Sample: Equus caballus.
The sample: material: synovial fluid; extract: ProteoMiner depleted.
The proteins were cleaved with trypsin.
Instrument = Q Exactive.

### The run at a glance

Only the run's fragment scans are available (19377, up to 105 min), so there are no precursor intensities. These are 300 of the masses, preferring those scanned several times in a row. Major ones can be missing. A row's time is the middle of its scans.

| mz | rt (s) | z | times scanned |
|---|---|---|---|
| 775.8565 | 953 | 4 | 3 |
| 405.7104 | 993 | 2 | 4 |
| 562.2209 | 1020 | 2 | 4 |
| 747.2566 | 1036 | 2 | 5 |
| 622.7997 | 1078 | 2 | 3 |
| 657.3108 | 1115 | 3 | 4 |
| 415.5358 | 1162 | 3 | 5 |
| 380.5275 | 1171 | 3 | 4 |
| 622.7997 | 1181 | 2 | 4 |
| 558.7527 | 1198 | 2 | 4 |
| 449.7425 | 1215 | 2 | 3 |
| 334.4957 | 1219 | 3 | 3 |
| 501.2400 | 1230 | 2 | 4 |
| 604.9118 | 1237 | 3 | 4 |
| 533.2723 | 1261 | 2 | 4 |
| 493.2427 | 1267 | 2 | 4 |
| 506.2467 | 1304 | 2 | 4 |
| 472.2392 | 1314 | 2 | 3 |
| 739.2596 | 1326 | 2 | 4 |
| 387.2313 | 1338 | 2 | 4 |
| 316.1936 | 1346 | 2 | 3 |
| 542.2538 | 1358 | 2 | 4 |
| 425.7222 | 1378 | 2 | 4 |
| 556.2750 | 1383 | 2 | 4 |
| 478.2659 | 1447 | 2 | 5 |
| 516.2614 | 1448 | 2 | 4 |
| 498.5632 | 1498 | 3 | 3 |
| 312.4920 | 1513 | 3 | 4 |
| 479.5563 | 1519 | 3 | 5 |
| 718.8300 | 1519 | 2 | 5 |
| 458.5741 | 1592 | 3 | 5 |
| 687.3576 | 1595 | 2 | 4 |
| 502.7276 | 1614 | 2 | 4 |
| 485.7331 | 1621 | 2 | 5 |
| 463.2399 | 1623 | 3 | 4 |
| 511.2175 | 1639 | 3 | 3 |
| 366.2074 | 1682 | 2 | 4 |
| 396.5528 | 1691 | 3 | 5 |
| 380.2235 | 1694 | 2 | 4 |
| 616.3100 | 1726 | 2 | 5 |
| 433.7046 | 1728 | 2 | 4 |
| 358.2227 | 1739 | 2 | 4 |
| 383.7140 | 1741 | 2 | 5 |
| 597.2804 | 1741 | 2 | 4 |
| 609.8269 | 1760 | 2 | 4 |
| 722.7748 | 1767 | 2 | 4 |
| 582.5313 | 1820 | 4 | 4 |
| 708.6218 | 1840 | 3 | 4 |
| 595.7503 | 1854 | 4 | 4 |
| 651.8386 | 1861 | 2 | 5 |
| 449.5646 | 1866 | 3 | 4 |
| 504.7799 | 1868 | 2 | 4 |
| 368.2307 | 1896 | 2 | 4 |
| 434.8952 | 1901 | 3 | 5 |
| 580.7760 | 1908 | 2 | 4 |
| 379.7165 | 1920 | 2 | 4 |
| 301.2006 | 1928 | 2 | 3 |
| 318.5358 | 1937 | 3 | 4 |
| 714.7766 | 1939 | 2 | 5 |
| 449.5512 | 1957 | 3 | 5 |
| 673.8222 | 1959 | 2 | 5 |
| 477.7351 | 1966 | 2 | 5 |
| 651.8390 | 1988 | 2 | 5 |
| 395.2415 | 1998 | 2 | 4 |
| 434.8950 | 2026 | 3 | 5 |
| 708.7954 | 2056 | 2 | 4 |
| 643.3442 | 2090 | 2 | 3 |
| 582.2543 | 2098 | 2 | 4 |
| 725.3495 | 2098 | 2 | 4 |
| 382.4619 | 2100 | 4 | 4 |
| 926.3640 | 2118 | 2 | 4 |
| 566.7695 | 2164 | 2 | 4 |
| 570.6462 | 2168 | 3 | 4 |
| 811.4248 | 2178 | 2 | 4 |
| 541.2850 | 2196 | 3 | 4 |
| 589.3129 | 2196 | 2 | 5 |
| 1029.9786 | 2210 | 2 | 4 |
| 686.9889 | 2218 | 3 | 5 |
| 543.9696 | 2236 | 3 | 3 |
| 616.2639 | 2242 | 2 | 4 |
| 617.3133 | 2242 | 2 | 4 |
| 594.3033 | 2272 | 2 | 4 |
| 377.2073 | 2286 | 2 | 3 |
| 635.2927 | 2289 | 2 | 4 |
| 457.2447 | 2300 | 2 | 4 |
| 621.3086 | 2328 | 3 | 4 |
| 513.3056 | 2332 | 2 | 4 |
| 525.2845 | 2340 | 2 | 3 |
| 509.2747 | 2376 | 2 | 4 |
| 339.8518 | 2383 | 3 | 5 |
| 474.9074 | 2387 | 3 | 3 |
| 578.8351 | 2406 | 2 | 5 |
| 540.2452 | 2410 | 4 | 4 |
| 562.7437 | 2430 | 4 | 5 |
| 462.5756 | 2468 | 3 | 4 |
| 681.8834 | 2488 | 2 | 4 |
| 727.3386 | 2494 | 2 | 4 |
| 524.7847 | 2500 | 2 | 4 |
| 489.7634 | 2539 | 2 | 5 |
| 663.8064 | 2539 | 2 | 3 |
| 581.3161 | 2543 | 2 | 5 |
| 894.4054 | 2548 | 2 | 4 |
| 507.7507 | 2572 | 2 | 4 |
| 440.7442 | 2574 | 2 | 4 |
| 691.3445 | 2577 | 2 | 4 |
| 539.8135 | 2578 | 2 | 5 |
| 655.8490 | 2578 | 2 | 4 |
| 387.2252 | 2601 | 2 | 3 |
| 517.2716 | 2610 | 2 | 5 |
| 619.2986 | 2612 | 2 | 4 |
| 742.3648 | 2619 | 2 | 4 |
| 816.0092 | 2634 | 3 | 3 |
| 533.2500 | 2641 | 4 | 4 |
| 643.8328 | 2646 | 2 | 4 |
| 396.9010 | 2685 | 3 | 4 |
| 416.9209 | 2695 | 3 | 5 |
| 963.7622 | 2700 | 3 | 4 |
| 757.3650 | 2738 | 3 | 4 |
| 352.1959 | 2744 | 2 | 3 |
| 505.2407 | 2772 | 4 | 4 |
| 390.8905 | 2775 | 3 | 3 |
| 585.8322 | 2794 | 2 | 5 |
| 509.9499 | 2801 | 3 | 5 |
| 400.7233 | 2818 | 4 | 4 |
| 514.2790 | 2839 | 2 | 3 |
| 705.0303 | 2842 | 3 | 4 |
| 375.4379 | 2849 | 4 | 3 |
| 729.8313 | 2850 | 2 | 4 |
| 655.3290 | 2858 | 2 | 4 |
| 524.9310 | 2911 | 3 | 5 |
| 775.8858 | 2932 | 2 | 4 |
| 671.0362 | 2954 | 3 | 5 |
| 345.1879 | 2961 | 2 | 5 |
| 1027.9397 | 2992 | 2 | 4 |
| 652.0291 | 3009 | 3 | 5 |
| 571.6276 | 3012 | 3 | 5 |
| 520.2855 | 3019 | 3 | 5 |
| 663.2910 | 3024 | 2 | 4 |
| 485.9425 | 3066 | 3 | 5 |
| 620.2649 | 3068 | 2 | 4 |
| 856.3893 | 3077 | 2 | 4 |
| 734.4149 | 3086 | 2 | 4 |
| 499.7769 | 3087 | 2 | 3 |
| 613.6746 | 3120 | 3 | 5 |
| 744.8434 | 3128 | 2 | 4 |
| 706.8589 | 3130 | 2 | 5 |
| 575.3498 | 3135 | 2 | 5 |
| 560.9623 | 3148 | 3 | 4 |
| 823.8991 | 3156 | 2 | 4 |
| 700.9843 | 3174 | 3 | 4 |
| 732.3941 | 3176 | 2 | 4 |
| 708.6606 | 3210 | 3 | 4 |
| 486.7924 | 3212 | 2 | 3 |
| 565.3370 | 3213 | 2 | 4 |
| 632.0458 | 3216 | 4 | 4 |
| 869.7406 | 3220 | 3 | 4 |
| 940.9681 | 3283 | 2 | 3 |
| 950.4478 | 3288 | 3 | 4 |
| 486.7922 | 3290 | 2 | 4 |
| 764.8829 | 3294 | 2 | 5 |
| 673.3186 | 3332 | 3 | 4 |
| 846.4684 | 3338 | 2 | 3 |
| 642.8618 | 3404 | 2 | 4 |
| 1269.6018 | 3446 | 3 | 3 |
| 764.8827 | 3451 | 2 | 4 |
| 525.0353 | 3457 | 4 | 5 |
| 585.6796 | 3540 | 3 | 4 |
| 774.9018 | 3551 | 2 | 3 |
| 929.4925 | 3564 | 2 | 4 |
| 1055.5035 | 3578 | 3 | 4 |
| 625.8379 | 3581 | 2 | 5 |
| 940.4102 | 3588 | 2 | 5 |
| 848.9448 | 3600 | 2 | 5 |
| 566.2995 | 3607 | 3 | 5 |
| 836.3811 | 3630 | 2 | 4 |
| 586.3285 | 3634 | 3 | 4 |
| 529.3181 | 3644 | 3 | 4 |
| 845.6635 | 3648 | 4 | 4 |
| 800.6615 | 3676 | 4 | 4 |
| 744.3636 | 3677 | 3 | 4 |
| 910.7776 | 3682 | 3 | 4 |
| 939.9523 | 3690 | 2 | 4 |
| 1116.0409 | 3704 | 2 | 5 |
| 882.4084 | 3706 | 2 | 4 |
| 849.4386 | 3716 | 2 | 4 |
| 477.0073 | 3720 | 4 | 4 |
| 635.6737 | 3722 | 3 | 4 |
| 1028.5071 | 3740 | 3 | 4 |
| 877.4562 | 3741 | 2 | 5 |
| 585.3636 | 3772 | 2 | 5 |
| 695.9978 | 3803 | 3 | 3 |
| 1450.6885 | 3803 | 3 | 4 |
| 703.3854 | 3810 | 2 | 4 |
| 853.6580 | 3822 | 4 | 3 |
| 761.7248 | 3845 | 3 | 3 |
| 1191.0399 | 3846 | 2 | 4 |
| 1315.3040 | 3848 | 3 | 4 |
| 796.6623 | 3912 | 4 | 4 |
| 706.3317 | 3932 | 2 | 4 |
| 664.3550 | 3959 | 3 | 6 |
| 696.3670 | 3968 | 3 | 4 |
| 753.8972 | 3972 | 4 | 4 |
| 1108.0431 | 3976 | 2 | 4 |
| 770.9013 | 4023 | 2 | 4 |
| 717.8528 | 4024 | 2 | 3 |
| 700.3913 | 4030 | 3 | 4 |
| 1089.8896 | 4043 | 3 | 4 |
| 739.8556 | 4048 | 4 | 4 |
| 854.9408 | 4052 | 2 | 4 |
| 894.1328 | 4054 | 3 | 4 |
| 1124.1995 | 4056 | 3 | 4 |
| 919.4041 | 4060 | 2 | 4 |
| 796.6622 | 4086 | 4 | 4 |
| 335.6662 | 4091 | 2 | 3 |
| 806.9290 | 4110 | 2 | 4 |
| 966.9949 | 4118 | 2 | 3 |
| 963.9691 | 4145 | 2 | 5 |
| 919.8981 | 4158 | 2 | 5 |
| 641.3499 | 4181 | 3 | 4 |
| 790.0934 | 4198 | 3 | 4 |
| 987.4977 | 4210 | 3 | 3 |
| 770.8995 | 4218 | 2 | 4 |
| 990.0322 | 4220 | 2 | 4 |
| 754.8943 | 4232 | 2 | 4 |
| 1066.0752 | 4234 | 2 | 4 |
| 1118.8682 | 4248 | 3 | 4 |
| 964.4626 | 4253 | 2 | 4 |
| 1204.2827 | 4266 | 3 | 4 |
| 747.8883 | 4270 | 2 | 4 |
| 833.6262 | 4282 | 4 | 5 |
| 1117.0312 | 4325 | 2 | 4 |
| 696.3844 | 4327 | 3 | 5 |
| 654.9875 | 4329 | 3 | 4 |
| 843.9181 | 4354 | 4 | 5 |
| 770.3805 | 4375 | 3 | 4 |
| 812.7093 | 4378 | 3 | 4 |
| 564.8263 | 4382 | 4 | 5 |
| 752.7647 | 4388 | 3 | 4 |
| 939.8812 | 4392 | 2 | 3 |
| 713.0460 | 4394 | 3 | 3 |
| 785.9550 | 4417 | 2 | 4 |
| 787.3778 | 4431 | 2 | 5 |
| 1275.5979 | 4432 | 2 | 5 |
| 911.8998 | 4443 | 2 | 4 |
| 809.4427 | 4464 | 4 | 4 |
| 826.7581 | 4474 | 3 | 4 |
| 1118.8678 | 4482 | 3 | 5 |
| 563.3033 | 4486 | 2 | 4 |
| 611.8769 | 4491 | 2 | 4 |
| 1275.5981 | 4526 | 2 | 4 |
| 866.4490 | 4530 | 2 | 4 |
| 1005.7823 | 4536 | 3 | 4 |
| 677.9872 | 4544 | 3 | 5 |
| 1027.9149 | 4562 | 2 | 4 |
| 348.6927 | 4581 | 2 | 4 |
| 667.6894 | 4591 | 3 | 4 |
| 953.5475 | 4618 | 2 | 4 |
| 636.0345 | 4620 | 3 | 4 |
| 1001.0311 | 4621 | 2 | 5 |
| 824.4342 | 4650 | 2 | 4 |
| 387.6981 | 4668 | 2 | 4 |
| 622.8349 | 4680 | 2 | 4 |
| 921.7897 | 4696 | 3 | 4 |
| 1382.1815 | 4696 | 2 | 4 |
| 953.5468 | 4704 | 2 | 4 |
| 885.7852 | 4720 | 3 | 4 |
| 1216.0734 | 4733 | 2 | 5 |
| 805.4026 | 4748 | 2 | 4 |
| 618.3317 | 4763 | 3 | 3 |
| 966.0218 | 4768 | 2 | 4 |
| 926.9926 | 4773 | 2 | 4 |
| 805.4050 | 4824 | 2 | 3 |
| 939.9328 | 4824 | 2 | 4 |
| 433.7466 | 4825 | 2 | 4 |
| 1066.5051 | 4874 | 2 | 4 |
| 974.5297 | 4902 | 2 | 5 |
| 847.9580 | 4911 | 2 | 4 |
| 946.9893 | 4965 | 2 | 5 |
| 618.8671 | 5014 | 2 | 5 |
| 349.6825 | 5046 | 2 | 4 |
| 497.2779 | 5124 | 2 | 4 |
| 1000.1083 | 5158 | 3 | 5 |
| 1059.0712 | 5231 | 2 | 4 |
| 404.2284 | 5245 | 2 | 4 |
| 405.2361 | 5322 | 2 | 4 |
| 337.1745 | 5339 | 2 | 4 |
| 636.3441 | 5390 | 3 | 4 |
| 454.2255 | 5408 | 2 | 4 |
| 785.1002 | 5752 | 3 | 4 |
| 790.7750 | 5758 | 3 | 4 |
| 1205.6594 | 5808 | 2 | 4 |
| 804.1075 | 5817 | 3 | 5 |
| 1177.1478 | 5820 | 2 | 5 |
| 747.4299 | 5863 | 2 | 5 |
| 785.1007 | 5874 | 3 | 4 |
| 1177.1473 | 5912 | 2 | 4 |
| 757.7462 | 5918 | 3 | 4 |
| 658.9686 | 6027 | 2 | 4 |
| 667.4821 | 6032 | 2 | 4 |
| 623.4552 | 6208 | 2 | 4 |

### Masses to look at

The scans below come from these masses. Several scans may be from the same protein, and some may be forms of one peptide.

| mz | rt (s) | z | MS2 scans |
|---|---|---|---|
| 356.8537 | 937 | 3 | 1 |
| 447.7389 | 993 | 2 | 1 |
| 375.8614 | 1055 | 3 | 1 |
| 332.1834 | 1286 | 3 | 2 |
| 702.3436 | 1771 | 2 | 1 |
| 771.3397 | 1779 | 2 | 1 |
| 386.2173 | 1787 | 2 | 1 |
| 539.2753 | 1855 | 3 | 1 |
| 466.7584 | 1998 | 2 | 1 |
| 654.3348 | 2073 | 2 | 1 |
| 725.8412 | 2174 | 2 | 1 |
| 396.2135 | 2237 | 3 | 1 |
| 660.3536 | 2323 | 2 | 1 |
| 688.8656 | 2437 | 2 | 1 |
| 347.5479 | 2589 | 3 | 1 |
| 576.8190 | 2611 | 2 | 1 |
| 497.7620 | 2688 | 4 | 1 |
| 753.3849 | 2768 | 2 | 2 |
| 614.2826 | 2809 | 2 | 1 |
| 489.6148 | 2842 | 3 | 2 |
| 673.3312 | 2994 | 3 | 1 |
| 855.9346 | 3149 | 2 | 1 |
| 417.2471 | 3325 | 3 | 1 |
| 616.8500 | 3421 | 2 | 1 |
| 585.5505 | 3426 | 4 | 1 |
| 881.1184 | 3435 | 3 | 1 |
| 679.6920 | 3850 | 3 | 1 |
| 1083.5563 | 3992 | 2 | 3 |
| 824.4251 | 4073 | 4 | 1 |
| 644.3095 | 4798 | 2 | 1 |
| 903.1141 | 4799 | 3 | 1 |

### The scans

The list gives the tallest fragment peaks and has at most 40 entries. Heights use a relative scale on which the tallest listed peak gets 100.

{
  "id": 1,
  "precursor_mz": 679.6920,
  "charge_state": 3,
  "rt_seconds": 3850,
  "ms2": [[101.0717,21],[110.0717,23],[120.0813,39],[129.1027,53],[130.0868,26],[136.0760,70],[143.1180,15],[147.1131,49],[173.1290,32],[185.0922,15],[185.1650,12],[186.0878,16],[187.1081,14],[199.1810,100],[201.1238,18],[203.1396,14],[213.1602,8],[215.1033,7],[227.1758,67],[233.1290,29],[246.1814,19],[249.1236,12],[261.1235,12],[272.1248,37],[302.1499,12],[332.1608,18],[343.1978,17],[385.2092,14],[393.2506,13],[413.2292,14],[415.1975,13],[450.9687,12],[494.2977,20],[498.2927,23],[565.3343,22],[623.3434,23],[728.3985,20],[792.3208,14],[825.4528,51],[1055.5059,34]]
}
Peptide: ILVGDVGQTVDDPYATFVK
ID confidence: confident, 99%
Other possibilities: none
Ion assignments:
y1+ 147.1131
y2+ 246.1814
y3+ 393.2506
y4+ 494.2977
y5+ 565.3343
y6+ 728.3985
y7+ 825.4528
y7++ 413.2292
y9+ 1055.5059
b2+ 227.1758
b5+ 498.2927
y1-H2O+ 129.1027
y1-NH3+ 130.0868
a2+ 199.1810
internal TV-CO 173.1290
internal LV-CO 185.1650
internal GQ 186.0878
internal DV-CO 187.1081
internal TV 201.1238
internal LV 213.1602
internal DV 215.1033
internal PY-CO 233.1290
internal TF 249.1236
internal PY 261.1235
internal VGD 272.1248
internal PYA 332.1608
internal LVGD 385.2092
Imm-Q 101.0717
Imm-F 120.0813
Imm-Y 136.0760

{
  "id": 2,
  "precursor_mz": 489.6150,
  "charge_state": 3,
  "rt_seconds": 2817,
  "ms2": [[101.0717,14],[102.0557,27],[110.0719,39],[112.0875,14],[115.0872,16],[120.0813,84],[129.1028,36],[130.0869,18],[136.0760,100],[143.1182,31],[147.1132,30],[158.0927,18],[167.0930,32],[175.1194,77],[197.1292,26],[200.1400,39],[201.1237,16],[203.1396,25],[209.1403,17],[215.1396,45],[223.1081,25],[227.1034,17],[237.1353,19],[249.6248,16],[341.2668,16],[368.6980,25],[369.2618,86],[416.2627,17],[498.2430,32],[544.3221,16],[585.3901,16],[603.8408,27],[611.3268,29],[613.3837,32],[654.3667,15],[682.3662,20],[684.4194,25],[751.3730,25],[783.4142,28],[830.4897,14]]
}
Peptide: RLVPFATALH[Carbamidomethyl]ER
ID confidence: likely, 65%
Other possibilities: RLVPFATALHE[Carbamidomethyl]R - unlikely, 10%
Ion assignments (best match):
y1+ 175.1194
y3+ 498.2430
y3++ 249.6248
y4+ 611.3268
y5+ 682.3662
y6+ 783.4142
b3+ 369.2618
b5+ 613.3837
b6+ 684.4194
y1-NH3+ 158.0927
a3+ 341.2668
a5+ 585.3901
internal VP 197.1292
Imm-E 102.0557
Imm-H 110.0719
Imm-R-NH3 112.0875
Imm-F 120.0813

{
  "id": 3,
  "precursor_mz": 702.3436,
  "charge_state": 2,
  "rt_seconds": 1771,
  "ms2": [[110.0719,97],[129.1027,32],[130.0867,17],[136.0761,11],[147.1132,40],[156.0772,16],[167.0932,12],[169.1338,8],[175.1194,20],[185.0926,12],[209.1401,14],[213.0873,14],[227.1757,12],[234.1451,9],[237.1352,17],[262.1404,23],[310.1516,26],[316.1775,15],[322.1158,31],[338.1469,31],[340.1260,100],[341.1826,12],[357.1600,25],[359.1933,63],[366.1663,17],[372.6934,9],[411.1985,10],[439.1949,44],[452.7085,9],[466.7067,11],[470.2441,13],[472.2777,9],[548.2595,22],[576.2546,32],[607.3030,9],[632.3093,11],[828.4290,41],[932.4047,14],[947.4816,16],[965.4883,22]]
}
Peptide: SDHVHPVC[Carbamidomethyl]LPDK
ID confidence: confident, 99%
Other possibilities: none
Ion assignments:
y1+ 147.1132
y2+ 262.1404
y3+ 359.1933
y4+ 472.2777
y5+ 632.3093
y7+ 828.4290
y8+ 965.4883
b3+ 340.1260
b4+ 439.1949
b5+ 576.2546
b8+ 932.4047
b8++ 466.7067
y1-H2O+ 129.1027
y1-NH3+ 130.0867
y3-H2O+ 341.1826
y8-H2O+ 947.4816
b3-H2O+ 322.1158
a4+ 411.1985
a5+ 548.2595
internal PD-CO 185.0926
internal HV-CO 209.1401
internal PD 213.0873
internal HV 237.1352
internal PVC[Carbamidomethyl] 357.1600
internal PVC[Carbamidomethyl]L 470.2441
Imm-H 110.0719

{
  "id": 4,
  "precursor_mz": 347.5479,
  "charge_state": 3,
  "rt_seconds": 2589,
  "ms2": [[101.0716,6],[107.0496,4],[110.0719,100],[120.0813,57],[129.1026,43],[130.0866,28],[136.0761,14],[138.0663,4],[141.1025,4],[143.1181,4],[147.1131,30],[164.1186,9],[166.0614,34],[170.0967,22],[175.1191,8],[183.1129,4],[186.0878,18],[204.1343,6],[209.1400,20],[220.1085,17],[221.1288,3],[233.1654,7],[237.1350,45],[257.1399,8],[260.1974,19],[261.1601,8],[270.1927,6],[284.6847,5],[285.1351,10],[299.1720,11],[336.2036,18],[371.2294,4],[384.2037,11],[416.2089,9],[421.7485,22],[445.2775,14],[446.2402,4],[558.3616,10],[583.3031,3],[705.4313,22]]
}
Peptide: VVHFLGQLK
ID confidence: confident, 99%
Other possibilities: none
Ion assignments:
y1+ 147.1131
y2+ 260.1974
y4+ 445.2775
y5+ 558.3616
y6+ 705.4313
y7++ 421.7485
b3+ 336.2036
y1-H2O+ 129.1026
y1-NH3+ 130.0866
y3-NH3+ 371.2294
internal GQ 186.0878
internal VH-CO 209.1400
internal FL-CO 233.1654
internal VH 237.1350
internal HF-CO 257.1399
internal FL 261.1601
internal HF 285.1351
internal LGQ 299.1720
internal VHF 384.2037
internal FLGQ 446.2402
Imm-Q 101.0716
Imm-H 110.0719
Imm-F 120.0813

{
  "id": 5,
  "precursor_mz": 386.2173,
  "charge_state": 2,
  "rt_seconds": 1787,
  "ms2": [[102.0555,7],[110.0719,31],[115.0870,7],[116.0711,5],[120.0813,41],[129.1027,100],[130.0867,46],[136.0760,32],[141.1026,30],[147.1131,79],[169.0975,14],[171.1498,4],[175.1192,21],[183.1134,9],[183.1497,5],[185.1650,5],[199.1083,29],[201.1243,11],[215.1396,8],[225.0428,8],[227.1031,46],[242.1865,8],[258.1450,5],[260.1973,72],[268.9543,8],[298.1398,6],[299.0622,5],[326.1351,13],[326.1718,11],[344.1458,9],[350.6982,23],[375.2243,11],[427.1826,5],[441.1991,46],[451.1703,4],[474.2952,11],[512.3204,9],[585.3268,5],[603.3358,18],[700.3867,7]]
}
Peptide: APEVDLK
ID confidence: possible, 50%
Other possibilities: APEVDIK - possible, 50%
Ion assignments (best match):
y1+ 147.1131
y2+ 260.1973
y3+ 375.2243
y4+ 474.2952
y5+ 603.3358
y6+ 700.3867
y6++ 350.6982
b2+ 169.0975
b3+ 298.1398
y1-H2O+ 129.1027
y1-NH3+ 130.0867
y2-H2O+ 242.1865
y5-H2O+ 585.3268
a2+ 141.1026
internal EVD-H2O 326.1351
internal PEV 326.1718
internal EVD 344.1458
internal PEVD 441.1991
Imm-E 102.0555

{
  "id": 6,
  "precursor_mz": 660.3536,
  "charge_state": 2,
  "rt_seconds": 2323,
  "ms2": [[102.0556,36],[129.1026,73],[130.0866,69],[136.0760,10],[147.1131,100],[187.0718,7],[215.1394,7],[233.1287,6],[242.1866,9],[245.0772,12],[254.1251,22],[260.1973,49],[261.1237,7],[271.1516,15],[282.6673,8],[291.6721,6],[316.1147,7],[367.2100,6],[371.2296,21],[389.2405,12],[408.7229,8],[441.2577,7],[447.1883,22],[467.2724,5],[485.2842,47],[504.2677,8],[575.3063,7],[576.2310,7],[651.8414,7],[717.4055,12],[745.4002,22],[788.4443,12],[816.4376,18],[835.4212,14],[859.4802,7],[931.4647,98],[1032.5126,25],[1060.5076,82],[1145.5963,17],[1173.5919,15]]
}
Peptide: NRLTPYADELK
ID confidence: confident, 99%
Other possibilities: none
Ion assignments:
y1+ 147.1131
y2+ 260.1973
y3+ 389.2405
y4+ 504.2677
y5+ 575.3063
y7+ 835.4212
b2+ 271.1516
b4+ 485.2842
b5++ 291.6721
b6+ 745.4002
b7+ 816.4376
b7++ 408.7229
b8+ 931.4647
b9+ 1060.5076
b10+ 1173.5919
y1-H2O+ 129.1026
y1-NH3+ 130.0866
y2-H2O+ 242.1866
y3-H2O+ 371.2296
b2-NH3+ 254.1251
b3-NH3+ 367.2100
b4-H2O+ 467.2724
b5-H2O++ 282.6673
a6+ 717.4055
a7+ 788.4443
a9+ 1032.5126
a10+ 1145.5963
prec-NH3++ 651.8414
internal AD 187.0718
internal LT 215.1394
internal PY-CO 233.1287
internal DE 245.0772
internal PY 261.1237
internal ADE 316.1147
internal PYAD 447.1883
internal PYADE 576.2310
Imm-E 102.0556
Imm-Y 136.0760

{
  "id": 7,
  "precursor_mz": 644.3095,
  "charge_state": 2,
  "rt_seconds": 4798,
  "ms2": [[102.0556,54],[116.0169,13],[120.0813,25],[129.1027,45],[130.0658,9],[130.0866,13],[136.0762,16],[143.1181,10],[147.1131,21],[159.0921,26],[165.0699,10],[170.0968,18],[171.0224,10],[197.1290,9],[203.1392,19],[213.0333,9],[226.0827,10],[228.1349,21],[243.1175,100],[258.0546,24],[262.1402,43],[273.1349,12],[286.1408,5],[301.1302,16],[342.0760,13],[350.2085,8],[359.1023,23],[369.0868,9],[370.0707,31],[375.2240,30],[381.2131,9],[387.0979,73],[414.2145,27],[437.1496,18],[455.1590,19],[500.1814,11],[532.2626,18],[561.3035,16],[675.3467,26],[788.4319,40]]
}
Peptide: C[Carbamidomethyl]N[Ammonia-loss]EIINWLDK
ID confidence: likely, 75%
Other possibilities: none
Ion assignments:
y1+ 147.1131
y2+ 262.1402
y3+ 375.2240
y4+ 561.3035
y5+ 675.3467
y6+ 788.4319
b2+ 258.0546
b3+ 387.0979
b4+ 500.1814
y1-H2O+ 129.1027
y1-NH3+ 130.0866
b3-H2O+ 369.0868
b3-NH3+ 370.0707
a3+ 359.1023
internal IN 228.1349
internal NW-CO 273.1349
internal NW 301.1302
internal INW 414.2145
Imm-E 102.0556
Imm-W 159.0921

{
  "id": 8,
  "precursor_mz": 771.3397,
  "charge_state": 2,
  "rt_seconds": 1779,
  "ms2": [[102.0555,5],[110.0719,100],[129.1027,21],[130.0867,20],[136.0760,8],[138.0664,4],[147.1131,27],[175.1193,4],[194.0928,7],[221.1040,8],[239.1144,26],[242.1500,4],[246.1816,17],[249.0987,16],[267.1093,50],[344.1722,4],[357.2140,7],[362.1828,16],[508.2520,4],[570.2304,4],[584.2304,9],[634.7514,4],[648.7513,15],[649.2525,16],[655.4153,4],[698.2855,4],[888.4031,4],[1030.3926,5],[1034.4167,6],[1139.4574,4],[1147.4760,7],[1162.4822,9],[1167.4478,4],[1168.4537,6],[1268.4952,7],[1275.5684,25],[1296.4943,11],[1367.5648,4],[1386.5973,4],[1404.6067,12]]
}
Peptide: HELQANC[Carbamidomethyl]YEEVK with a sodium ion in place of a proton (+21.982 Da); the site is not settled
ID confidence: probable, 90%
Other possibilities: none
Ion assignments:
y1+ 147.1131
y2+ 246.1816
y8+ 1034.4167
y9+ 1162.4822
y10+ 1275.5684
y11+ 1404.6067
b2+ 267.1093
b4+ 508.2520
b9+ 1167.4478
b9++ 584.2304
b10+ 1296.4943
b10++ 648.7513
b11++ 698.2855
y1-H2O+ 129.1027
y1-NH3+ 130.0867
y3-H2O+ 357.2140
y11-H2O+ 1386.5973
b2-H2O+ 249.0987
b3-H2O+ 362.1828
a2+ 239.1144
a9+ 1139.4574
a10+ 1268.4952
internal LQ 242.1500
Imm-E 102.0555
Imm-H 110.0719
Imm-Y 136.0760
b10++ iso1 649.2525
b9+ iso1 1168.4537

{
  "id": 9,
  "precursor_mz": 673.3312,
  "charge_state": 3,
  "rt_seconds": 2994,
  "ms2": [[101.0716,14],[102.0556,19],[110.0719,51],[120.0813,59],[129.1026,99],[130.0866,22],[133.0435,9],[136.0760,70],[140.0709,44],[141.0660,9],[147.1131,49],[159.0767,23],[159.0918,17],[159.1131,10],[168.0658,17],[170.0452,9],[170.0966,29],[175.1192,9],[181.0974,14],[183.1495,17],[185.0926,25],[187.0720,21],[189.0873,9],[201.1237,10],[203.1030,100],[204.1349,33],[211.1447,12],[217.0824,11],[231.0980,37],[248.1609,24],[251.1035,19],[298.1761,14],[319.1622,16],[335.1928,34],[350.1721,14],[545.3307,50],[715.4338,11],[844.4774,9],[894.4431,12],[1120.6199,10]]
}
Peptide: TEDTADQHYLEGLPISTK
ID confidence: probable, 90%
Other possibilities: none
Ion assignments:
y1+ 147.1131
y2+ 248.1609
y3+ 335.1928
y5+ 545.3307
y7+ 715.4338
y8+ 844.4774
y10+ 1120.6199
y16++ 894.4431
b2+ 231.0980
y1-H2O+ 129.1026
y1-NH3+ 130.0866
a2+ 203.1030
internal AD-CO 159.0767
internal LP-CO 183.1495
internal AD 187.0720
internal ST 189.0873
internal IS 201.1237
internal LP 211.1447
internal DT 217.0824
internal PIS 298.1761
Imm-Q 101.0716
Imm-E 102.0556
Imm-H 110.0719
Imm-Y 136.0760

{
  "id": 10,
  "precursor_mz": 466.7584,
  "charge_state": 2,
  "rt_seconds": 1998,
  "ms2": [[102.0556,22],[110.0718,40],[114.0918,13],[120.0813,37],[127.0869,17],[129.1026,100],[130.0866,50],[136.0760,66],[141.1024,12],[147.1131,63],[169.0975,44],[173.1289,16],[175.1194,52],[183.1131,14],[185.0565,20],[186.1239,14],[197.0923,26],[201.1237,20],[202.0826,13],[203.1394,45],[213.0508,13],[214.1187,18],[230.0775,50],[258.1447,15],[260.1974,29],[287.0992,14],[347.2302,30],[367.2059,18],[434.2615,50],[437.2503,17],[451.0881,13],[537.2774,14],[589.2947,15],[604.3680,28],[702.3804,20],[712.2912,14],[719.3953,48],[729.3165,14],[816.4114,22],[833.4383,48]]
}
Peptide: VNDGLSSLK
ID confidence: confident, 99%
Other possibilities: none
Ion assignments:
y1+ 147.1131
y2+ 260.1974
y3+ 347.2302
y4+ 434.2615
y6+ 604.3680
y7+ 719.3953
y8+ 833.4383
b2+ 214.1187
y1-H2O+ 129.1026
y1-NH3+ 130.0866
y8-NH3+ 816.4114
b2-NH3+ 197.0923
a2+ 186.1239
internal GLS 258.1447
internal NDG 287.0992

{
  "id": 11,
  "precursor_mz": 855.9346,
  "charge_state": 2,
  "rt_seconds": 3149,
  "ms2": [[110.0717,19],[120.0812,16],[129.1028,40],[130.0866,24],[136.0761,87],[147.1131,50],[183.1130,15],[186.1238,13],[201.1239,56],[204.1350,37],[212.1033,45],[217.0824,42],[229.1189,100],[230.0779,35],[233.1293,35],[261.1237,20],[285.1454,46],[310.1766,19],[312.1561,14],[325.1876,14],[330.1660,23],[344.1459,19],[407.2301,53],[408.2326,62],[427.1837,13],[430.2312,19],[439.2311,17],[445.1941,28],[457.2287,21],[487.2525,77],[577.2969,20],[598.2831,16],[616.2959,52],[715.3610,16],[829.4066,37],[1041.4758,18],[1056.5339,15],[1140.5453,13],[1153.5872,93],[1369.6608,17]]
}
Peptide: LDIDTPNINVEGPEGK
ID confidence: confident, 99%
Other possibilities: none
Ion assignments:
y1+ 147.1131
y2+ 204.1350
y4+ 430.2312
y5+ 487.2525
y6+ 616.2959
y7+ 715.3610
y8+ 829.4066
y10+ 1056.5339
y11+ 1153.5872
y11++ 577.2969
y13+ 1369.6608
b2+ 229.1189
b4+ 457.2287
y1-H2O+ 129.1028
y1-NH3+ 130.0866
y2-H2O+ 186.1238
y6-H2O+ 598.2831
a2+ 201.1239
internal PN 212.1033
internal DT 217.0824
internal IDT-H2O 312.1561
internal PNI 325.1876
internal IDT 330.1660
internal DID 344.1459
internal PNIN 439.2311
internal DIDT 445.1941

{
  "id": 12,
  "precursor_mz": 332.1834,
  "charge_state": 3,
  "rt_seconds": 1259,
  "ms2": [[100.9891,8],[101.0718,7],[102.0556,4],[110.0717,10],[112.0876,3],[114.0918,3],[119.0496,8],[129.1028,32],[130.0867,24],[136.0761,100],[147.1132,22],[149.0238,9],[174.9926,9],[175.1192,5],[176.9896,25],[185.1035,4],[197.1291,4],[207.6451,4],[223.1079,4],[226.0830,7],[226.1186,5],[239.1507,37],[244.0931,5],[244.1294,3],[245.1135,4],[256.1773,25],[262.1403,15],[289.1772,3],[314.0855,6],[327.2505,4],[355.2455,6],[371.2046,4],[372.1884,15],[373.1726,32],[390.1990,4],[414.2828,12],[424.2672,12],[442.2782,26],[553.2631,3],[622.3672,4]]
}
Peptide: VRVSYQDK
ID confidence: confident, 99%
Other possibilities: none
Ion assignments:
y1+ 147.1132
y2+ 262.1403
y3+ 390.1990
y4+ 553.2631
b2+ 256.1773
b3+ 355.2455
b4+ 442.2782
y1-H2O+ 129.1028
y1-NH3+ 130.0867
y2-H2O+ 244.1294
y2-NH3+ 245.1135
y3-H2O+ 372.1884
y3-NH3+ 373.1726
b2-NH3+ 239.1507
b4-H2O+ 424.2672
a3+ 327.2505
a4+ 414.2828
internal QD 244.0931
Imm-Q 101.0718
Imm-R-NH3 112.0876
Imm-Y 136.0761

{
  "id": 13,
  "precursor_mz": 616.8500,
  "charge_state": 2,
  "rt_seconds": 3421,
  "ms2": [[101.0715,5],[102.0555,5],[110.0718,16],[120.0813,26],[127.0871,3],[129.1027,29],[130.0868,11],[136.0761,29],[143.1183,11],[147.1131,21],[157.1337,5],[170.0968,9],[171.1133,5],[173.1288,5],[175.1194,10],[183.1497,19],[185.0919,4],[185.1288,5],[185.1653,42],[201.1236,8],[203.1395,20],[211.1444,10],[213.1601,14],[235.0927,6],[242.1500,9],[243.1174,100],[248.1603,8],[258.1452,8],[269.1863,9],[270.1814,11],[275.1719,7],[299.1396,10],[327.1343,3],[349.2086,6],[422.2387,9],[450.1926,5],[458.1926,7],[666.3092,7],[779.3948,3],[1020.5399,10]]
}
Peptide: LVGLAIDEFQK
ID confidence: confident, 99%
Other possibilities: none
Ion assignments:
y1+ 147.1131
y2+ 275.1719
y3+ 422.2387
y5+ 666.3092
y6+ 779.3948
y9+ 1020.5399
b2+ 213.1601
b3+ 270.1814
y1-H2O+ 129.1027
y1-NH3+ 130.0868
y2-NH3+ 258.1452
a2+ 185.1653
internal GLA 242.1500
Imm-Q 101.0715
Imm-E 102.0555
Imm-F 120.0813

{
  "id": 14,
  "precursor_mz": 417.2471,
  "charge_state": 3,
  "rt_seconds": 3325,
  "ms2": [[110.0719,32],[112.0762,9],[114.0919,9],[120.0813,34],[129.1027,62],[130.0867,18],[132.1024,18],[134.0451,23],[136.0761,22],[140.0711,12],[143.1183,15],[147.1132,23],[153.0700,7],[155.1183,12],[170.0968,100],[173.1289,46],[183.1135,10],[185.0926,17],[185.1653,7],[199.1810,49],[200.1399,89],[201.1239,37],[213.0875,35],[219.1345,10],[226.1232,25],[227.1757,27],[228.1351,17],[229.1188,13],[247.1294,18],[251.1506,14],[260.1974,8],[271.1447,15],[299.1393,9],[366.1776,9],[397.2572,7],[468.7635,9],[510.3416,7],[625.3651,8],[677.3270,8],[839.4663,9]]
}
Peptide: ISLPDVDLHLK
ID confidence: confident, 99%
Other possibilities: none
Ion assignments:
y1+ 147.1132
y2+ 260.1974
y3+ 397.2572
y4+ 510.3416
y7+ 839.4663
y8++ 468.7635
b2+ 201.1239
y1-H2O+ 129.1027
y1-NH3+ 130.0867
b2-H2O+ 183.1135
a2+ 173.1289
prec++ 625.3651
internal DLH 366.1776
internal PDVDLH 677.3270
Imm-H 110.0719

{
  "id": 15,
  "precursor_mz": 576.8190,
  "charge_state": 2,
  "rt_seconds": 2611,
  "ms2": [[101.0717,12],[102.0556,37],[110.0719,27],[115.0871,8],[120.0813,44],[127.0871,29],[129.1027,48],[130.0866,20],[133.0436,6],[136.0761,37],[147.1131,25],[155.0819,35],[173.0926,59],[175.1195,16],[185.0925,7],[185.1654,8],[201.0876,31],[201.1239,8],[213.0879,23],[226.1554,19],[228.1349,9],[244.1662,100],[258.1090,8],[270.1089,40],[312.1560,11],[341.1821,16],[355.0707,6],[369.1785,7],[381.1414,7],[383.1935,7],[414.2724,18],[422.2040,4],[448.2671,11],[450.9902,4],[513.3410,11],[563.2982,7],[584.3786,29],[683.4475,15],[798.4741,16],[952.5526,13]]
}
Peptide: AEGPDVAVGLPK
ID confidence: confident, 99%
Other possibilities: none
Ion assignments:
y1+ 147.1131
y2+ 244.1662
y4+ 414.2724
y5+ 513.3410
y6+ 584.3786
y7+ 683.4475
y8+ 798.4741
y9++ 448.2671
y10+ 952.5526
b2+ 201.0876
b3+ 258.1090
y1-H2O+ 129.1027
y1-NH3+ 130.0866
y2-H2O+ 226.1554
a2+ 173.0926
internal GP-CO 127.0871
internal GP 155.0819
internal PD-CO 185.0925
internal PD 213.0879
internal AVG 228.1349
internal GPD 270.1089
internal PDV 312.1560
internal GPDV 369.1785
internal PDVA 383.1935
Imm-E 102.0556

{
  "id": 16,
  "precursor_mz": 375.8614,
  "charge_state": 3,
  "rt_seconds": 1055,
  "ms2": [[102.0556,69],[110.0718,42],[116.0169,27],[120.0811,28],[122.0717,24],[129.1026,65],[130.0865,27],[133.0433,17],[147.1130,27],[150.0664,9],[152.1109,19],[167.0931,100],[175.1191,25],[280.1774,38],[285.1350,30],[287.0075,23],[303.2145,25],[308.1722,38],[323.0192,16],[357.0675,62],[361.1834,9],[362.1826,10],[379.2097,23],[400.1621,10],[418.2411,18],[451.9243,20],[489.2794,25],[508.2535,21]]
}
Peptide: [Carbamidomethyl]-HIAEEADRK
ID confidence: possible, 45%
Other possibilities: H[Carbamidomethyl]IAEEADRK - unlikely, 30%
Ion assignments (best match):
y1+ 147.1130
y2+ 303.2145
y2++ 152.1109
y3+ 418.2411
y4+ 489.2794
b2+ 308.1722
b3+ 379.2097
b4+ 508.2535
y1-H2O+ 129.1026
y1-NH3+ 130.0865
a1+ 167.0931
a2+ 280.1774
Imm-E 102.0556
Imm-H 110.0718

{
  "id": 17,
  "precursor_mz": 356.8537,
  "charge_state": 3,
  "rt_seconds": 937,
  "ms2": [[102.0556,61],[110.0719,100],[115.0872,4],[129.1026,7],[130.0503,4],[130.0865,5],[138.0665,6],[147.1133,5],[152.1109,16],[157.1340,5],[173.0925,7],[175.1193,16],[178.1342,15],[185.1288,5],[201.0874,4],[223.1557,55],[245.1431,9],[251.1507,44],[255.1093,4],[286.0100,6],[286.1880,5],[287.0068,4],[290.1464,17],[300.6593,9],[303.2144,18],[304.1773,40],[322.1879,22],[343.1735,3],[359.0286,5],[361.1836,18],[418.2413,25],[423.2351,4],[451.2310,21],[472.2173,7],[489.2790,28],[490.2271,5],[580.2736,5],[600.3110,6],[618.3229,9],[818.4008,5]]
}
Peptide: HIAEEADRK
ID confidence: confident, 99%
Other possibilities: none
Ion assignments:
y1+ 147.1133
y2+ 303.2144
y2++ 152.1109
y3+ 418.2413
y4+ 489.2790
y4++ 245.1431
y5+ 618.3229
y7+ 818.4008
b2+ 251.1507
b3+ 322.1879
b4+ 451.2310
b5+ 580.2736
y1-H2O+ 129.1026
y1-NH3+ 130.0865
y2-NH3+ 286.1880
y5-H2O+ 600.3110
y5-H2O++ 300.6593
b3-H2O+ 304.1773
a2+ 223.1557
a4+ 423.2351
internal IA-CO 157.1340
internal AE-CO 173.0925
internal IA 185.1288
internal AE 201.0874
internal ADR 343.1735
internal EADR 472.2173
Imm-E 102.0556
Imm-H 110.0719

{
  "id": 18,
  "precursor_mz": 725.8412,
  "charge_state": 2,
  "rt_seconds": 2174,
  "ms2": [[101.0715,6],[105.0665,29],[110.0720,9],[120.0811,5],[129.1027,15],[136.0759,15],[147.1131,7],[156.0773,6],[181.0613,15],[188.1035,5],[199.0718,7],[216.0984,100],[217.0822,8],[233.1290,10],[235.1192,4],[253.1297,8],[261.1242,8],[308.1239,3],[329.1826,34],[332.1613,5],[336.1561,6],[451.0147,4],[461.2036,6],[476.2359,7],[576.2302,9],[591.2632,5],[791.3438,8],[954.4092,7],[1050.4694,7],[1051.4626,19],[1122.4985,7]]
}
Peptide: SQLAPYAEDAQ[Deamidated]EK
ID confidence: probable, 95%
Other possibilities: none
Ion assignments:
y1+ 147.1131
y4+ 476.2359
y5+ 591.2632
y7+ 791.3438
y8+ 954.4092
y9+ 1051.4626
y10+ 1122.4985
b2+ 216.0984
b3+ 329.1826
y1-H2O+ 129.1027
b2-NH3+ 199.0718
a2+ 188.1035
internal PY-CO 233.1290
internal PY 261.1242
internal APY 332.1613
internal PYAE 461.2036
internal PYAED 576.2302
Imm-Q 101.0715
Imm-Y 136.0759

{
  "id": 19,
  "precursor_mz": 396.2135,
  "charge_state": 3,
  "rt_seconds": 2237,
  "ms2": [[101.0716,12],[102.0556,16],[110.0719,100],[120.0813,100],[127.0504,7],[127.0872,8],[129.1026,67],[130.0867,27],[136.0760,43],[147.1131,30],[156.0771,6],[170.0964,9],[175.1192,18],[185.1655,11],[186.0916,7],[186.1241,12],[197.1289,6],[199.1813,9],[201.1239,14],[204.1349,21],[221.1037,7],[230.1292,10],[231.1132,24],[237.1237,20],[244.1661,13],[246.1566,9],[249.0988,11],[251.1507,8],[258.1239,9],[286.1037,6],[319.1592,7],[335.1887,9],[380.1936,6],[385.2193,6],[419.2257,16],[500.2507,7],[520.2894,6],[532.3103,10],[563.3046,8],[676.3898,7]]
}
Peptide: QFLEHLSGAGK
ID confidence: confident, 99%
Other possibilities: none
Ion assignments:
y1+ 147.1131
y2+ 204.1349
y5+ 419.2257
y6+ 532.3103
y7++ 335.1887
y1-H2O+ 129.1026
y1-NH3+ 130.0867
y2-H2O+ 186.1241
b2-H2O+ 258.1239
b4-H2O+ 500.2507
b5-H2O++ 319.1592
a1+ 101.0716
internal LS 201.1239
internal HL 251.1507
internal LEH 380.1936
Imm-E 102.0556
Imm-H 110.0719
Imm-F 120.0813

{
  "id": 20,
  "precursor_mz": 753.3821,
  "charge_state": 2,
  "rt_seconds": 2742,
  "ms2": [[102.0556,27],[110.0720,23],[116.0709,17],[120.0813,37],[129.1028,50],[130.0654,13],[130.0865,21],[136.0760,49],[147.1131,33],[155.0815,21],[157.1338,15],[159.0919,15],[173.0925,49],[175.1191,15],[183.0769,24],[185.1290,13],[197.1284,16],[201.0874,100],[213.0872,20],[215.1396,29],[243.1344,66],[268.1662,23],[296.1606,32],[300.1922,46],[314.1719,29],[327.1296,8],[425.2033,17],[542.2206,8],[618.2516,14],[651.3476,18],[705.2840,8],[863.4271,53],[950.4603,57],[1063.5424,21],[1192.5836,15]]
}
Peptide: EAIELSPDNQYVK
ID confidence: confident, 99%
Other possibilities: none
Ion assignments:
y1+ 147.1131
y5+ 651.3476
y7+ 863.4271
y8+ 950.4603
y9+ 1063.5424
y10+ 1192.5836
b2+ 201.0874
b3+ 314.1719
y1-H2O+ 129.1028
y1-NH3+ 130.0865
b2-H2O+ 183.0769
b3-H2O+ 296.1606
b4-H2O+ 425.2033
a1+ 102.0556
a2+ 173.0925
internal AI-CO 157.1338
internal AI 185.1290
internal PD 213.0872
internal IE-CO 215.1396
internal IE 243.1344
internal PDN 327.1296
internal PDNQY 618.2516
Imm-Y 136.0760

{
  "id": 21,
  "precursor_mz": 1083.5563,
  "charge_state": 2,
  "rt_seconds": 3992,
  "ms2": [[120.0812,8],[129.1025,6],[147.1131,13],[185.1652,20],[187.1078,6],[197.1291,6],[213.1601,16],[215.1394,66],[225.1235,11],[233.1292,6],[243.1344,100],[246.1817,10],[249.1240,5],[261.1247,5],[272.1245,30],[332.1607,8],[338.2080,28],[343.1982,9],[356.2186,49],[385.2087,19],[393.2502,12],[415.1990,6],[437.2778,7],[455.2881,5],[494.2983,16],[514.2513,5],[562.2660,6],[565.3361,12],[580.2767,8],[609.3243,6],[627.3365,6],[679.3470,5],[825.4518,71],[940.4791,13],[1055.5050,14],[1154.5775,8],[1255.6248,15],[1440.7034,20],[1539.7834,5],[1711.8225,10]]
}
Against scan 1, this peptide measures about 129.04 Da heavier. The peaks in common include scan 1's y1+, y2+, y3+, y4+, y5+, y7+ and y9+. Moved by the same mass: scan 1's b2+ to 356.2186 (b3+ here), b5+ to 627.3365 (b6+ here).
Peptide: EILVGDVGQTVDDPYATFVK
ID confidence: confident, 99%
Other possibilities: none
Ion assignments:
y1+ 147.1131
y2+ 246.1817
y3+ 393.2502
y4+ 494.2983
y5+ 565.3361
y7+ 825.4518
y8+ 940.4791
y9+ 1055.5050
y10+ 1154.5775
y11+ 1255.6248
y13+ 1440.7034
y14+ 1539.7834
y16+ 1711.8225
b2+ 243.1344
b3+ 356.2186
b4+ 455.2881
b6+ 627.3365
y1-H2O+ 129.1025
b2-H2O+ 225.1235
b3-H2O+ 338.2080
b4-H2O+ 437.2778
b6-H2O+ 609.3243
a2+ 215.1394
internal LV-CO 185.1652
internal LV 213.1601
internal PY-CO 233.1292
internal TF 249.1240
internal PY 261.1247
internal VGD 272.1245
internal PYA 332.1607
internal LVGD 385.2087
internal PYATF 580.2767
internal PYATFV 679.3470
Imm-F 120.0812

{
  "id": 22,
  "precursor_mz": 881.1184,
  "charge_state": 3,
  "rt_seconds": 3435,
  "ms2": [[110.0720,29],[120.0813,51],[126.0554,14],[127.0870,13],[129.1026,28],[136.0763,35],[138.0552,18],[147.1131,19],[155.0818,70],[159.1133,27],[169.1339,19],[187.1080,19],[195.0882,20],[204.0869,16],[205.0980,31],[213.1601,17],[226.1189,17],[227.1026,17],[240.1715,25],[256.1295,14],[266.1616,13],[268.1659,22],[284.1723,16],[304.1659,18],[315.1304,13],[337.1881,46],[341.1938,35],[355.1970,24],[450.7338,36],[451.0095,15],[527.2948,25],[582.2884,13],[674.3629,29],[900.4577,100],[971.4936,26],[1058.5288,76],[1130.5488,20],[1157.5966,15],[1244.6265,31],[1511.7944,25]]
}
Peptide: FGVSTGPVEGQAPGLSVSAPEFSVGHK
ID confidence: confident, 99%
Other possibilities: none
Ion assignments:
y1+ 147.1131
y2+ 284.1723
y3+ 341.1938
y5+ 527.2948
y6+ 674.3629
y8+ 900.4577
y8++ 450.7338
y9+ 971.4936
y10+ 1058.5288
y11+ 1157.5966
y12+ 1244.6265
y15+ 1511.7944
b2+ 205.0980
b3+ 304.1659
b12+ 1130.5488
y1-H2O+ 129.1026
y2-H2O+ 266.1616
internal GP-CO 127.0870
internal GP 155.0818
internal VS-CO 159.1133
internal VS 187.1080
internal GH 195.0882
internal APG 226.1189
internal PE 227.1026
internal TGP 256.1295
internal PGL 268.1659
internal EGQ 315.1304
internal TGPV 355.1970
internal PVEGQA 582.2884
Imm-H 110.0720
Imm-F 120.0813

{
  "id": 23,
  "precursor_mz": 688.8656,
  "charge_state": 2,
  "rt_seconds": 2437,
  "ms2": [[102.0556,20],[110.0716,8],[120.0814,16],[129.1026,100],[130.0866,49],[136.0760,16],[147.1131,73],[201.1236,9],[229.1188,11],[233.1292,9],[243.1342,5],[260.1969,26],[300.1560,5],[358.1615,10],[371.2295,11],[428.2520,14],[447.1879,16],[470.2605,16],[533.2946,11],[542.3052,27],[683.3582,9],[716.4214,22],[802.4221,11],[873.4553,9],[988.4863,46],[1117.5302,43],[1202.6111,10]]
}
Against scan 6, this peptide measures about 57.02 Da heavier. The peaks in common include scan 6's y1+ and y2+. Moved by the same mass: that scan's b4+ to 542.3052, b6+ to 802.4221, b7+ to 873.4553, b8+ to 988.4863, b9+ to 1117.5302.
Peptide: [Carbamidomethyl]-NRLTPYADELK
ID confidence: possible, 60%
Other possibilities: none
Ion assignments:
y1+ 147.1131
y2+ 260.1969
b4+ 542.3052
b6+ 802.4221
b7+ 873.4553
b8+ 988.4863
b9+ 1117.5302
y1-H2O+ 129.1026
y1-NH3+ 130.0866
y3-H2O+ 371.2295
internal EL 243.1342
internal DEL 358.1615
internal PYAD 447.1879
Imm-E 102.0556
Imm-Y 136.0760

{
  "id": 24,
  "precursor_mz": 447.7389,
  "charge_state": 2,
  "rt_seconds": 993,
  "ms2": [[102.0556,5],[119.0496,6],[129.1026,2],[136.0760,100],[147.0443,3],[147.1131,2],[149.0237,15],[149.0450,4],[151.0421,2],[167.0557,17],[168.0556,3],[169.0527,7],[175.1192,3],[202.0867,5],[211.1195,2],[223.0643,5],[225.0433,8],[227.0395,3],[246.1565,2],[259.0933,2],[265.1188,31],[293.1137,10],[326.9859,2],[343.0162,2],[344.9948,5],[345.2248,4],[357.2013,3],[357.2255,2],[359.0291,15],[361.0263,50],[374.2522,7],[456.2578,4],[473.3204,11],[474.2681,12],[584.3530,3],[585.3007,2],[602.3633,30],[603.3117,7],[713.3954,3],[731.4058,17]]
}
Peptide: YEEVARK
ID confidence: confident, 99%
Other possibilities: none
Ion assignments:
y1+ 147.1131
y3+ 374.2522
y4+ 473.3204
y5+ 602.3633
y6+ 731.4058
b2+ 293.1137
y1-H2O+ 129.1026
y3-NH3+ 357.2255
y5-H2O+ 584.3530
y6-H2O+ 713.3954
y6-H2O++ 357.2013
a2+ 265.1188
internal EE 259.0933
internal EVAR 456.2578
Imm-E 102.0556
Imm-Y 136.0760

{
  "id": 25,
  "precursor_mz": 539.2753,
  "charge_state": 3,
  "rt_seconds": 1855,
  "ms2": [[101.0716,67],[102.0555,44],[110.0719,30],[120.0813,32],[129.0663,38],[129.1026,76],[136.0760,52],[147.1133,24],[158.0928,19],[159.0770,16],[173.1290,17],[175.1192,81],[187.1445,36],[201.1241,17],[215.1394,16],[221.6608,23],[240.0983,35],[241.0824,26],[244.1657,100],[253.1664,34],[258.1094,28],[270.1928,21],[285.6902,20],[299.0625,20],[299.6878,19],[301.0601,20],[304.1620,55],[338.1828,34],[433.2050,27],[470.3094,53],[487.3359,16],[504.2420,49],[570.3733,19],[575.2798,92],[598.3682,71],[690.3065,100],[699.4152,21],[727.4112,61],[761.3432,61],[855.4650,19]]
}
Peptide: IRSLQEQADAAEER
ID confidence: confident, 99%
Other possibilities: none
Ion assignments:
y1+ 175.1192
y2+ 304.1620
y3+ 433.2050
y4+ 504.2420
y5+ 575.2798
y6+ 690.3065
y7+ 761.3432
b2+ 270.1928
b4+ 470.3094
b5+ 598.3682
b5++ 299.6878
b6+ 727.4112
b7+ 855.4650
y1-NH3+ 158.0928
b2-NH3+ 253.1664
a5+ 570.3733
a6+ 699.4152
internal SL-CO 173.1290
internal SL 201.1241
internal QE-H2O 240.0983
internal QE 258.1094
Imm-Q 101.0716
Imm-E 102.0555

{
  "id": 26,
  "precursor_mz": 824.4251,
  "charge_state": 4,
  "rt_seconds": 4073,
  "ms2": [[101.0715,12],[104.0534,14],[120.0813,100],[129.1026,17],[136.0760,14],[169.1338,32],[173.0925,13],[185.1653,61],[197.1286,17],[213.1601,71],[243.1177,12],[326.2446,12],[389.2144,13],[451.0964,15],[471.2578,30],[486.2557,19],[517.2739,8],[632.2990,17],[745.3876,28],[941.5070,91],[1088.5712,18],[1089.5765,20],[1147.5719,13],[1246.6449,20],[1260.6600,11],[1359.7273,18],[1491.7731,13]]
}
Peptide: IVIFTQGRDDTIMATGSEVTAFPVLDQNQK
ID confidence: probable, 90%
Other possibilities: none
Ion assignments:
y3+ 389.2144
y4+ 517.2739
y5+ 632.2990
y6+ 745.3876
y8+ 941.5070
y8++ 471.2578
y9+ 1088.5712
y11+ 1260.6600
b2+ 213.1601
b3+ 326.2446
b11+ 1246.6449
b12+ 1359.7273
y1-H2O+ 129.1026
a2+ 185.1653
internal PV-CO 169.1338
internal AT 173.0925
internal PV 197.1286
Imm-Q 101.0715
Imm-M 104.0534
Imm-F 120.0813
y9+ iso1 1089.5765

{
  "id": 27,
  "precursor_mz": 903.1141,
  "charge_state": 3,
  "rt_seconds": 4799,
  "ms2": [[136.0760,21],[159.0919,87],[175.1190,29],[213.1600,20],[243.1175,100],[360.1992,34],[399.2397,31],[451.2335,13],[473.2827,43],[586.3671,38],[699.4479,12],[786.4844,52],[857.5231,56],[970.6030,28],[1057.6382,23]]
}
Peptide: VLWLGDC[Carbamidomethyl]DVSNSGC[Carbamidomethyl]SSLASLLLANR
ID confidence: probable, 90%
Other possibilities: none
Ion assignments:
y1+ 175.1190
y3+ 360.1992
y4+ 473.2827
y5+ 586.3671
y6+ 699.4479
y7+ 786.4844
y8+ 857.5231
y9+ 970.6030
y10+ 1057.6382
b2+ 213.1600
b3+ 399.2397
Imm-W 159.0919

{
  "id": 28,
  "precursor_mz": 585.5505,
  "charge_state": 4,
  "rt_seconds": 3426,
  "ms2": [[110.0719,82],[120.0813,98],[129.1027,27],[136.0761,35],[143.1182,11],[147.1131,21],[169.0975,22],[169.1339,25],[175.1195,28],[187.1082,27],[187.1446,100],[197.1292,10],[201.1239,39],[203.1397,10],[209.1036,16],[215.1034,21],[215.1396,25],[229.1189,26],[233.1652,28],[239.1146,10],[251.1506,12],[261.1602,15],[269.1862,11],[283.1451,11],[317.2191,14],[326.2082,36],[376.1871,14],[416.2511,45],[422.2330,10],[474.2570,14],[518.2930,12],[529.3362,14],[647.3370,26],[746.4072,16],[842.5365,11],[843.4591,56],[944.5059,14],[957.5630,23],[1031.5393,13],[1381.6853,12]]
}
Peptide: VDLFYLHAPDHSTPVEETLR
ID confidence: probable, 90%
Other possibilities: none
Ion assignments:
y1+ 175.1195
y4+ 518.2930
y5+ 647.3370
y6+ 746.4072
y7+ 843.4591
y7++ 422.2330
y8+ 944.5059
y9+ 1031.5393
b2+ 215.1034
a2+ 187.1082
internal AP 169.0975
internal PV-CO 169.1339
internal PV 197.1292
internal DL-CO 201.1239
internal HA 209.1036
internal DL 229.1189
internal LF-CO 233.1652
internal LH 251.1506
internal LF 261.1602
internal DLF 376.1871
Imm-H 110.0719
Imm-F 120.0813
Imm-Y 136.0761
Further peaks fit a co-eluting peptide: TLDSLLLPTAK, 2+, precursor 586.35. Ions: y1+ 147.1131, b2+ 215.1396, y4+ 416.2511, y5+ 529.3362, y8+ 842.5365, y9+ 957.5630

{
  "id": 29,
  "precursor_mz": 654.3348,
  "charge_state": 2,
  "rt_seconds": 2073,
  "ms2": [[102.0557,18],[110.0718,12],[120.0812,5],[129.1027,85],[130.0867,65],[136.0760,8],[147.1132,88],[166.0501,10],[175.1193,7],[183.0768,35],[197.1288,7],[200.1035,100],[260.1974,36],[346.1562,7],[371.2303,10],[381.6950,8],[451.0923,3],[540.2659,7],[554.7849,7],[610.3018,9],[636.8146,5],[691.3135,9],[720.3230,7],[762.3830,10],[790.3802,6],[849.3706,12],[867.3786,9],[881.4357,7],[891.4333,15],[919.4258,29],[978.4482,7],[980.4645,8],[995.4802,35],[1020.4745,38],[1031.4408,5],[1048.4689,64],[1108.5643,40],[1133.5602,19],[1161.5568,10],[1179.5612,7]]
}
Peptide: AQINQNVEELK and a sodium ion in place of a proton (+21.982 Da), position not fixed by the fragments
ID confidence: probable, 90%
Other possibilities: none
Ion assignments:
y1+ 147.1132
y2+ 260.1974
y4+ 540.2659
y7+ 881.4357
y8+ 995.4802
y9+ 1108.5643
y9++ 554.7849
b2+ 200.1035
b8+ 919.4258
b9+ 1048.4689
b10+ 1161.5568
y1-H2O+ 129.1027
y1-NH3+ 130.0867
y3-H2O+ 371.2303
y8-NH3+ 978.4482
y10-NH3++ 610.3018
b2-NH3+ 183.0768
b9-NH3+ 1031.4408
a8+ 891.4333
a9+ 1020.4745
a10+ 1133.5602
Imm-E 102.0557

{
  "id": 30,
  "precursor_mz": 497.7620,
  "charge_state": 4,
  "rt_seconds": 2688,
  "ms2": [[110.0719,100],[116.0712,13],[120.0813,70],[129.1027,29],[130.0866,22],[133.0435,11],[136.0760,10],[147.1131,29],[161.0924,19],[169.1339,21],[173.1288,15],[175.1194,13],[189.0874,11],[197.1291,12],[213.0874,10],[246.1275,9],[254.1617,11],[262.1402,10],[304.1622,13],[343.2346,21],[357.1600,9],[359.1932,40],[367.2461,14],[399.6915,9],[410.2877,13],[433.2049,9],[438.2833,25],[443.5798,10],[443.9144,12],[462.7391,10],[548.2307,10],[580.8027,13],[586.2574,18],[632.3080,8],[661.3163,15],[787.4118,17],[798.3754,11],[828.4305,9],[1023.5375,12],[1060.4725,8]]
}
Against scan 3, this peptide measures about 584.35 Da heavier. Shared peaks include scan 3's y1+, y2+, y3+, y5+ and y7+. Shifted by that mass: that scan's b4+ to 1023.5375 (b9+ here).
Peptide: RPIAFSDHVHPVC[Carbamidomethyl]LPDK
ID confidence: confident, 99%
Other possibilities: none
Ion assignments:
y1+ 147.1131
y2+ 262.1402
y3+ 359.1932
y5+ 632.3080
y7+ 828.4305
b2+ 254.1617
b3+ 367.2461
b4+ 438.2833
b7+ 787.4118
b8++ 462.7391
b9+ 1023.5375
b10++ 580.8027
y1-H2O+ 129.1027
y1-NH3+ 130.0866
b3-H2O++ 175.1194
a4+ 410.2877
internal PV-CO 169.1339
internal PV 197.1291
internal PD 213.0874
internal PVC[Carbamidomethyl] 357.1600
Imm-H 110.0719
Imm-F 120.0813
Imm-C(cam) 133.0435

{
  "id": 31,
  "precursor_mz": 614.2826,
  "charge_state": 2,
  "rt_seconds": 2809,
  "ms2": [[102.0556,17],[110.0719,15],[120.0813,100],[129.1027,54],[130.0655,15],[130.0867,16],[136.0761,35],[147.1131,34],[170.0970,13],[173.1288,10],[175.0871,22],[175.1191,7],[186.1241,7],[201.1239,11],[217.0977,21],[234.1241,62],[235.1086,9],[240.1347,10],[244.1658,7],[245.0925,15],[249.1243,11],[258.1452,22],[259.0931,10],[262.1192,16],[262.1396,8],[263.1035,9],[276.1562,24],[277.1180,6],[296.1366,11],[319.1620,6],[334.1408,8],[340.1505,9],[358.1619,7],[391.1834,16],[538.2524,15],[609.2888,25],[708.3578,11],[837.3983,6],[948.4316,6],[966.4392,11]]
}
Peptide: NFEEVAFDEK
ID confidence: confident, 99%
Other possibilities: none
Ion assignments:
y1+ 147.1131
y2+ 276.1562
y3+ 391.1834
y4+ 538.2524
y5+ 609.2888
y6+ 708.3578
y7+ 837.3983
y8+ 966.4392
b2+ 262.1192
y1-H2O+ 129.1027
y1-NH3+ 130.0867
y2-H2O+ 258.1452
y8-H2O+ 948.4316
b2-NH3+ 245.0925
a2+ 234.1241
internal FD-CO 235.1086
internal FE-CO 249.1243
internal EE 259.0931
internal FD 263.1035
internal FE 277.1180
internal AFD 334.1408
internal EEV-H2O 340.1505
internal EEV 358.1619
Imm-E 102.0556
Imm-F 120.0813

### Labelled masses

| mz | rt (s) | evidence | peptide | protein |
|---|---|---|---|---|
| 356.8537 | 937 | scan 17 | HIAEEADRK | TPM4 |
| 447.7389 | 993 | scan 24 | YEEVARK | TPM4 |
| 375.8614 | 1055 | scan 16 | [Carbamidomethyl]-HIAEEADRK (only a guess) | TPM4, if the peptide is right |
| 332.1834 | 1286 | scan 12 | VRVSYQDK | SMB domain-containing protein (F6VTD3) |
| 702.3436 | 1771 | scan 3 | SDHVHPVC[Carbamidomethyl]LPDK | Prothrombin (F7BFJ1) |
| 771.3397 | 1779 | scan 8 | HELQANC[Carbamidomethyl]YEEVK with a sodium ion in place of a proton (+21.982 Da) (unlocalised) | CFL1 |
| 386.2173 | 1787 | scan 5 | APEVDLK (I or L uncertain) | AHNAK |
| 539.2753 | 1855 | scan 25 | IRSLQEQADAAEER | a variant or close relative of TPM4 |
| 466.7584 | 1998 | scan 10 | VNDGLSSLK | APOC3 |
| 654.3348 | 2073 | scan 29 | AQINQNVEELK, carrying a sodium ion in place of a proton (+21.982 Da) at an undetermined site | APOA4 |
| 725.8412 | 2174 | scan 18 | SQLAPYAEDAQ[Deamidated]EK | APOA4 |
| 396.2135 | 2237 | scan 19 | QFLEHLSGAGK | PFKP |
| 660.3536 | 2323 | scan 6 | NRLTPYADELK | APOA4 |
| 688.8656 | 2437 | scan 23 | [Carbamidomethyl]-NRLTPYADELK (uncertain) | APOA4, if the peptide is right |
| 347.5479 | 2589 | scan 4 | VVHFLGQLK | GYG1 |
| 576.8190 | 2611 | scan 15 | AEGPDVAVGLPK | AHNAK |
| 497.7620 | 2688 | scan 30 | RPIAFSDHVHPVC[Carbamidomethyl]LPDK | Prothrombin (F7BFJ1) |
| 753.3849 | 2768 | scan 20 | EAIELSPDNQYVK | IFIT3 |
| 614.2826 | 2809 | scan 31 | NFEEVAFDEK | P4HB |
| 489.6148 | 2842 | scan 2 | RLVPFATALH[Carbamidomethyl]ER (uncertain) | APOA4, if the peptide is right |
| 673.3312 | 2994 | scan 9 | TEDTADQHYLEGLPISTK | IFIT3 |
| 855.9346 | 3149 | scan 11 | LDIDTPNINVEGPEGK | AHNAK |
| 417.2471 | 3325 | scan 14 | ISLPDVDLHLK | AHNAK |
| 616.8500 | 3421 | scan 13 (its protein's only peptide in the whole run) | LVGLAIDEFQK | Interferon induced protein with tetratricopeptide repeats 1B (A0A3Q2I8S7) (rests on one peptide) |
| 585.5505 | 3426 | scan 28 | VDLFYLHAPDHSTPVEETLR | NADP-dependent oxidoreductase domain-containing protein (F7C0U4) |
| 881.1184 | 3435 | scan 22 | FGVSTGPVEGQAPGLSVSAPEFSVGHK | AHNAK |
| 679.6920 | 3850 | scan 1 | ILVGDVGQTVDDPYATFVK | CFL1 |
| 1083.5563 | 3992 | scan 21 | EILVGDVGQTVDDPYATFVK | CFL1 |
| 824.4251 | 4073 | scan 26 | IVIFTQGRDDTIMATGSEVTAFPVLDQNQK | Adenosine kinase (A0A9R1SKR4) |
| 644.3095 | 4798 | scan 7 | C[Carbamidomethyl]N[Ammonia-loss]EIINWLDK (uncertain) | HSPA8, if the peptide is right |
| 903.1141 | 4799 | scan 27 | VLWLGDC[Carbamidomethyl]DVSNSGC[Carbamidomethyl]SSLASLLLANR | RNH1 |

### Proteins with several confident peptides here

- Scans 1, 8 and 21: 3 peptides of Cofilin 1 (CFL1, F7DXG8). These scans cover residues 84-103 and 163-174 of its 196 residues.
- Scans 3 and 30: 2 peptides of Prothrombin (F2, F7BFJ1). These scans cover residues 470-486 of its 622 residues.
- Scans 5, 11, 14, 15 and 22: 5 peptides of AHNAK nucleoprotein (AHNAK, A0A3Q2HJF2). These scans cover residues 311-337, 818-828, 2727-2733, 3478-3489 and 4415-4430 of its 5885 residues.
- Scans 6, 18 and 29: 3 peptides of Apolipoprotein A-IV (APOA4, A0A5F5PEE6). These scans cover residues 188-209 and 221-233 of its 381 residues. Scans 2 and 23 may belong here too.
- Scans 9 and 20: 2 peptides of Interferon induced protein with tetratricopeptide repeats 3 (IFIT3, F6RN56). These scans cover residues 208-220 and 384-401 of its 495 residues.
- Scans 17, 24 and 25: 3 peptides of Tropomyosin alpha-4 chain (TPM4, P02561) or of its close relatives. Scan 16 may belong here too.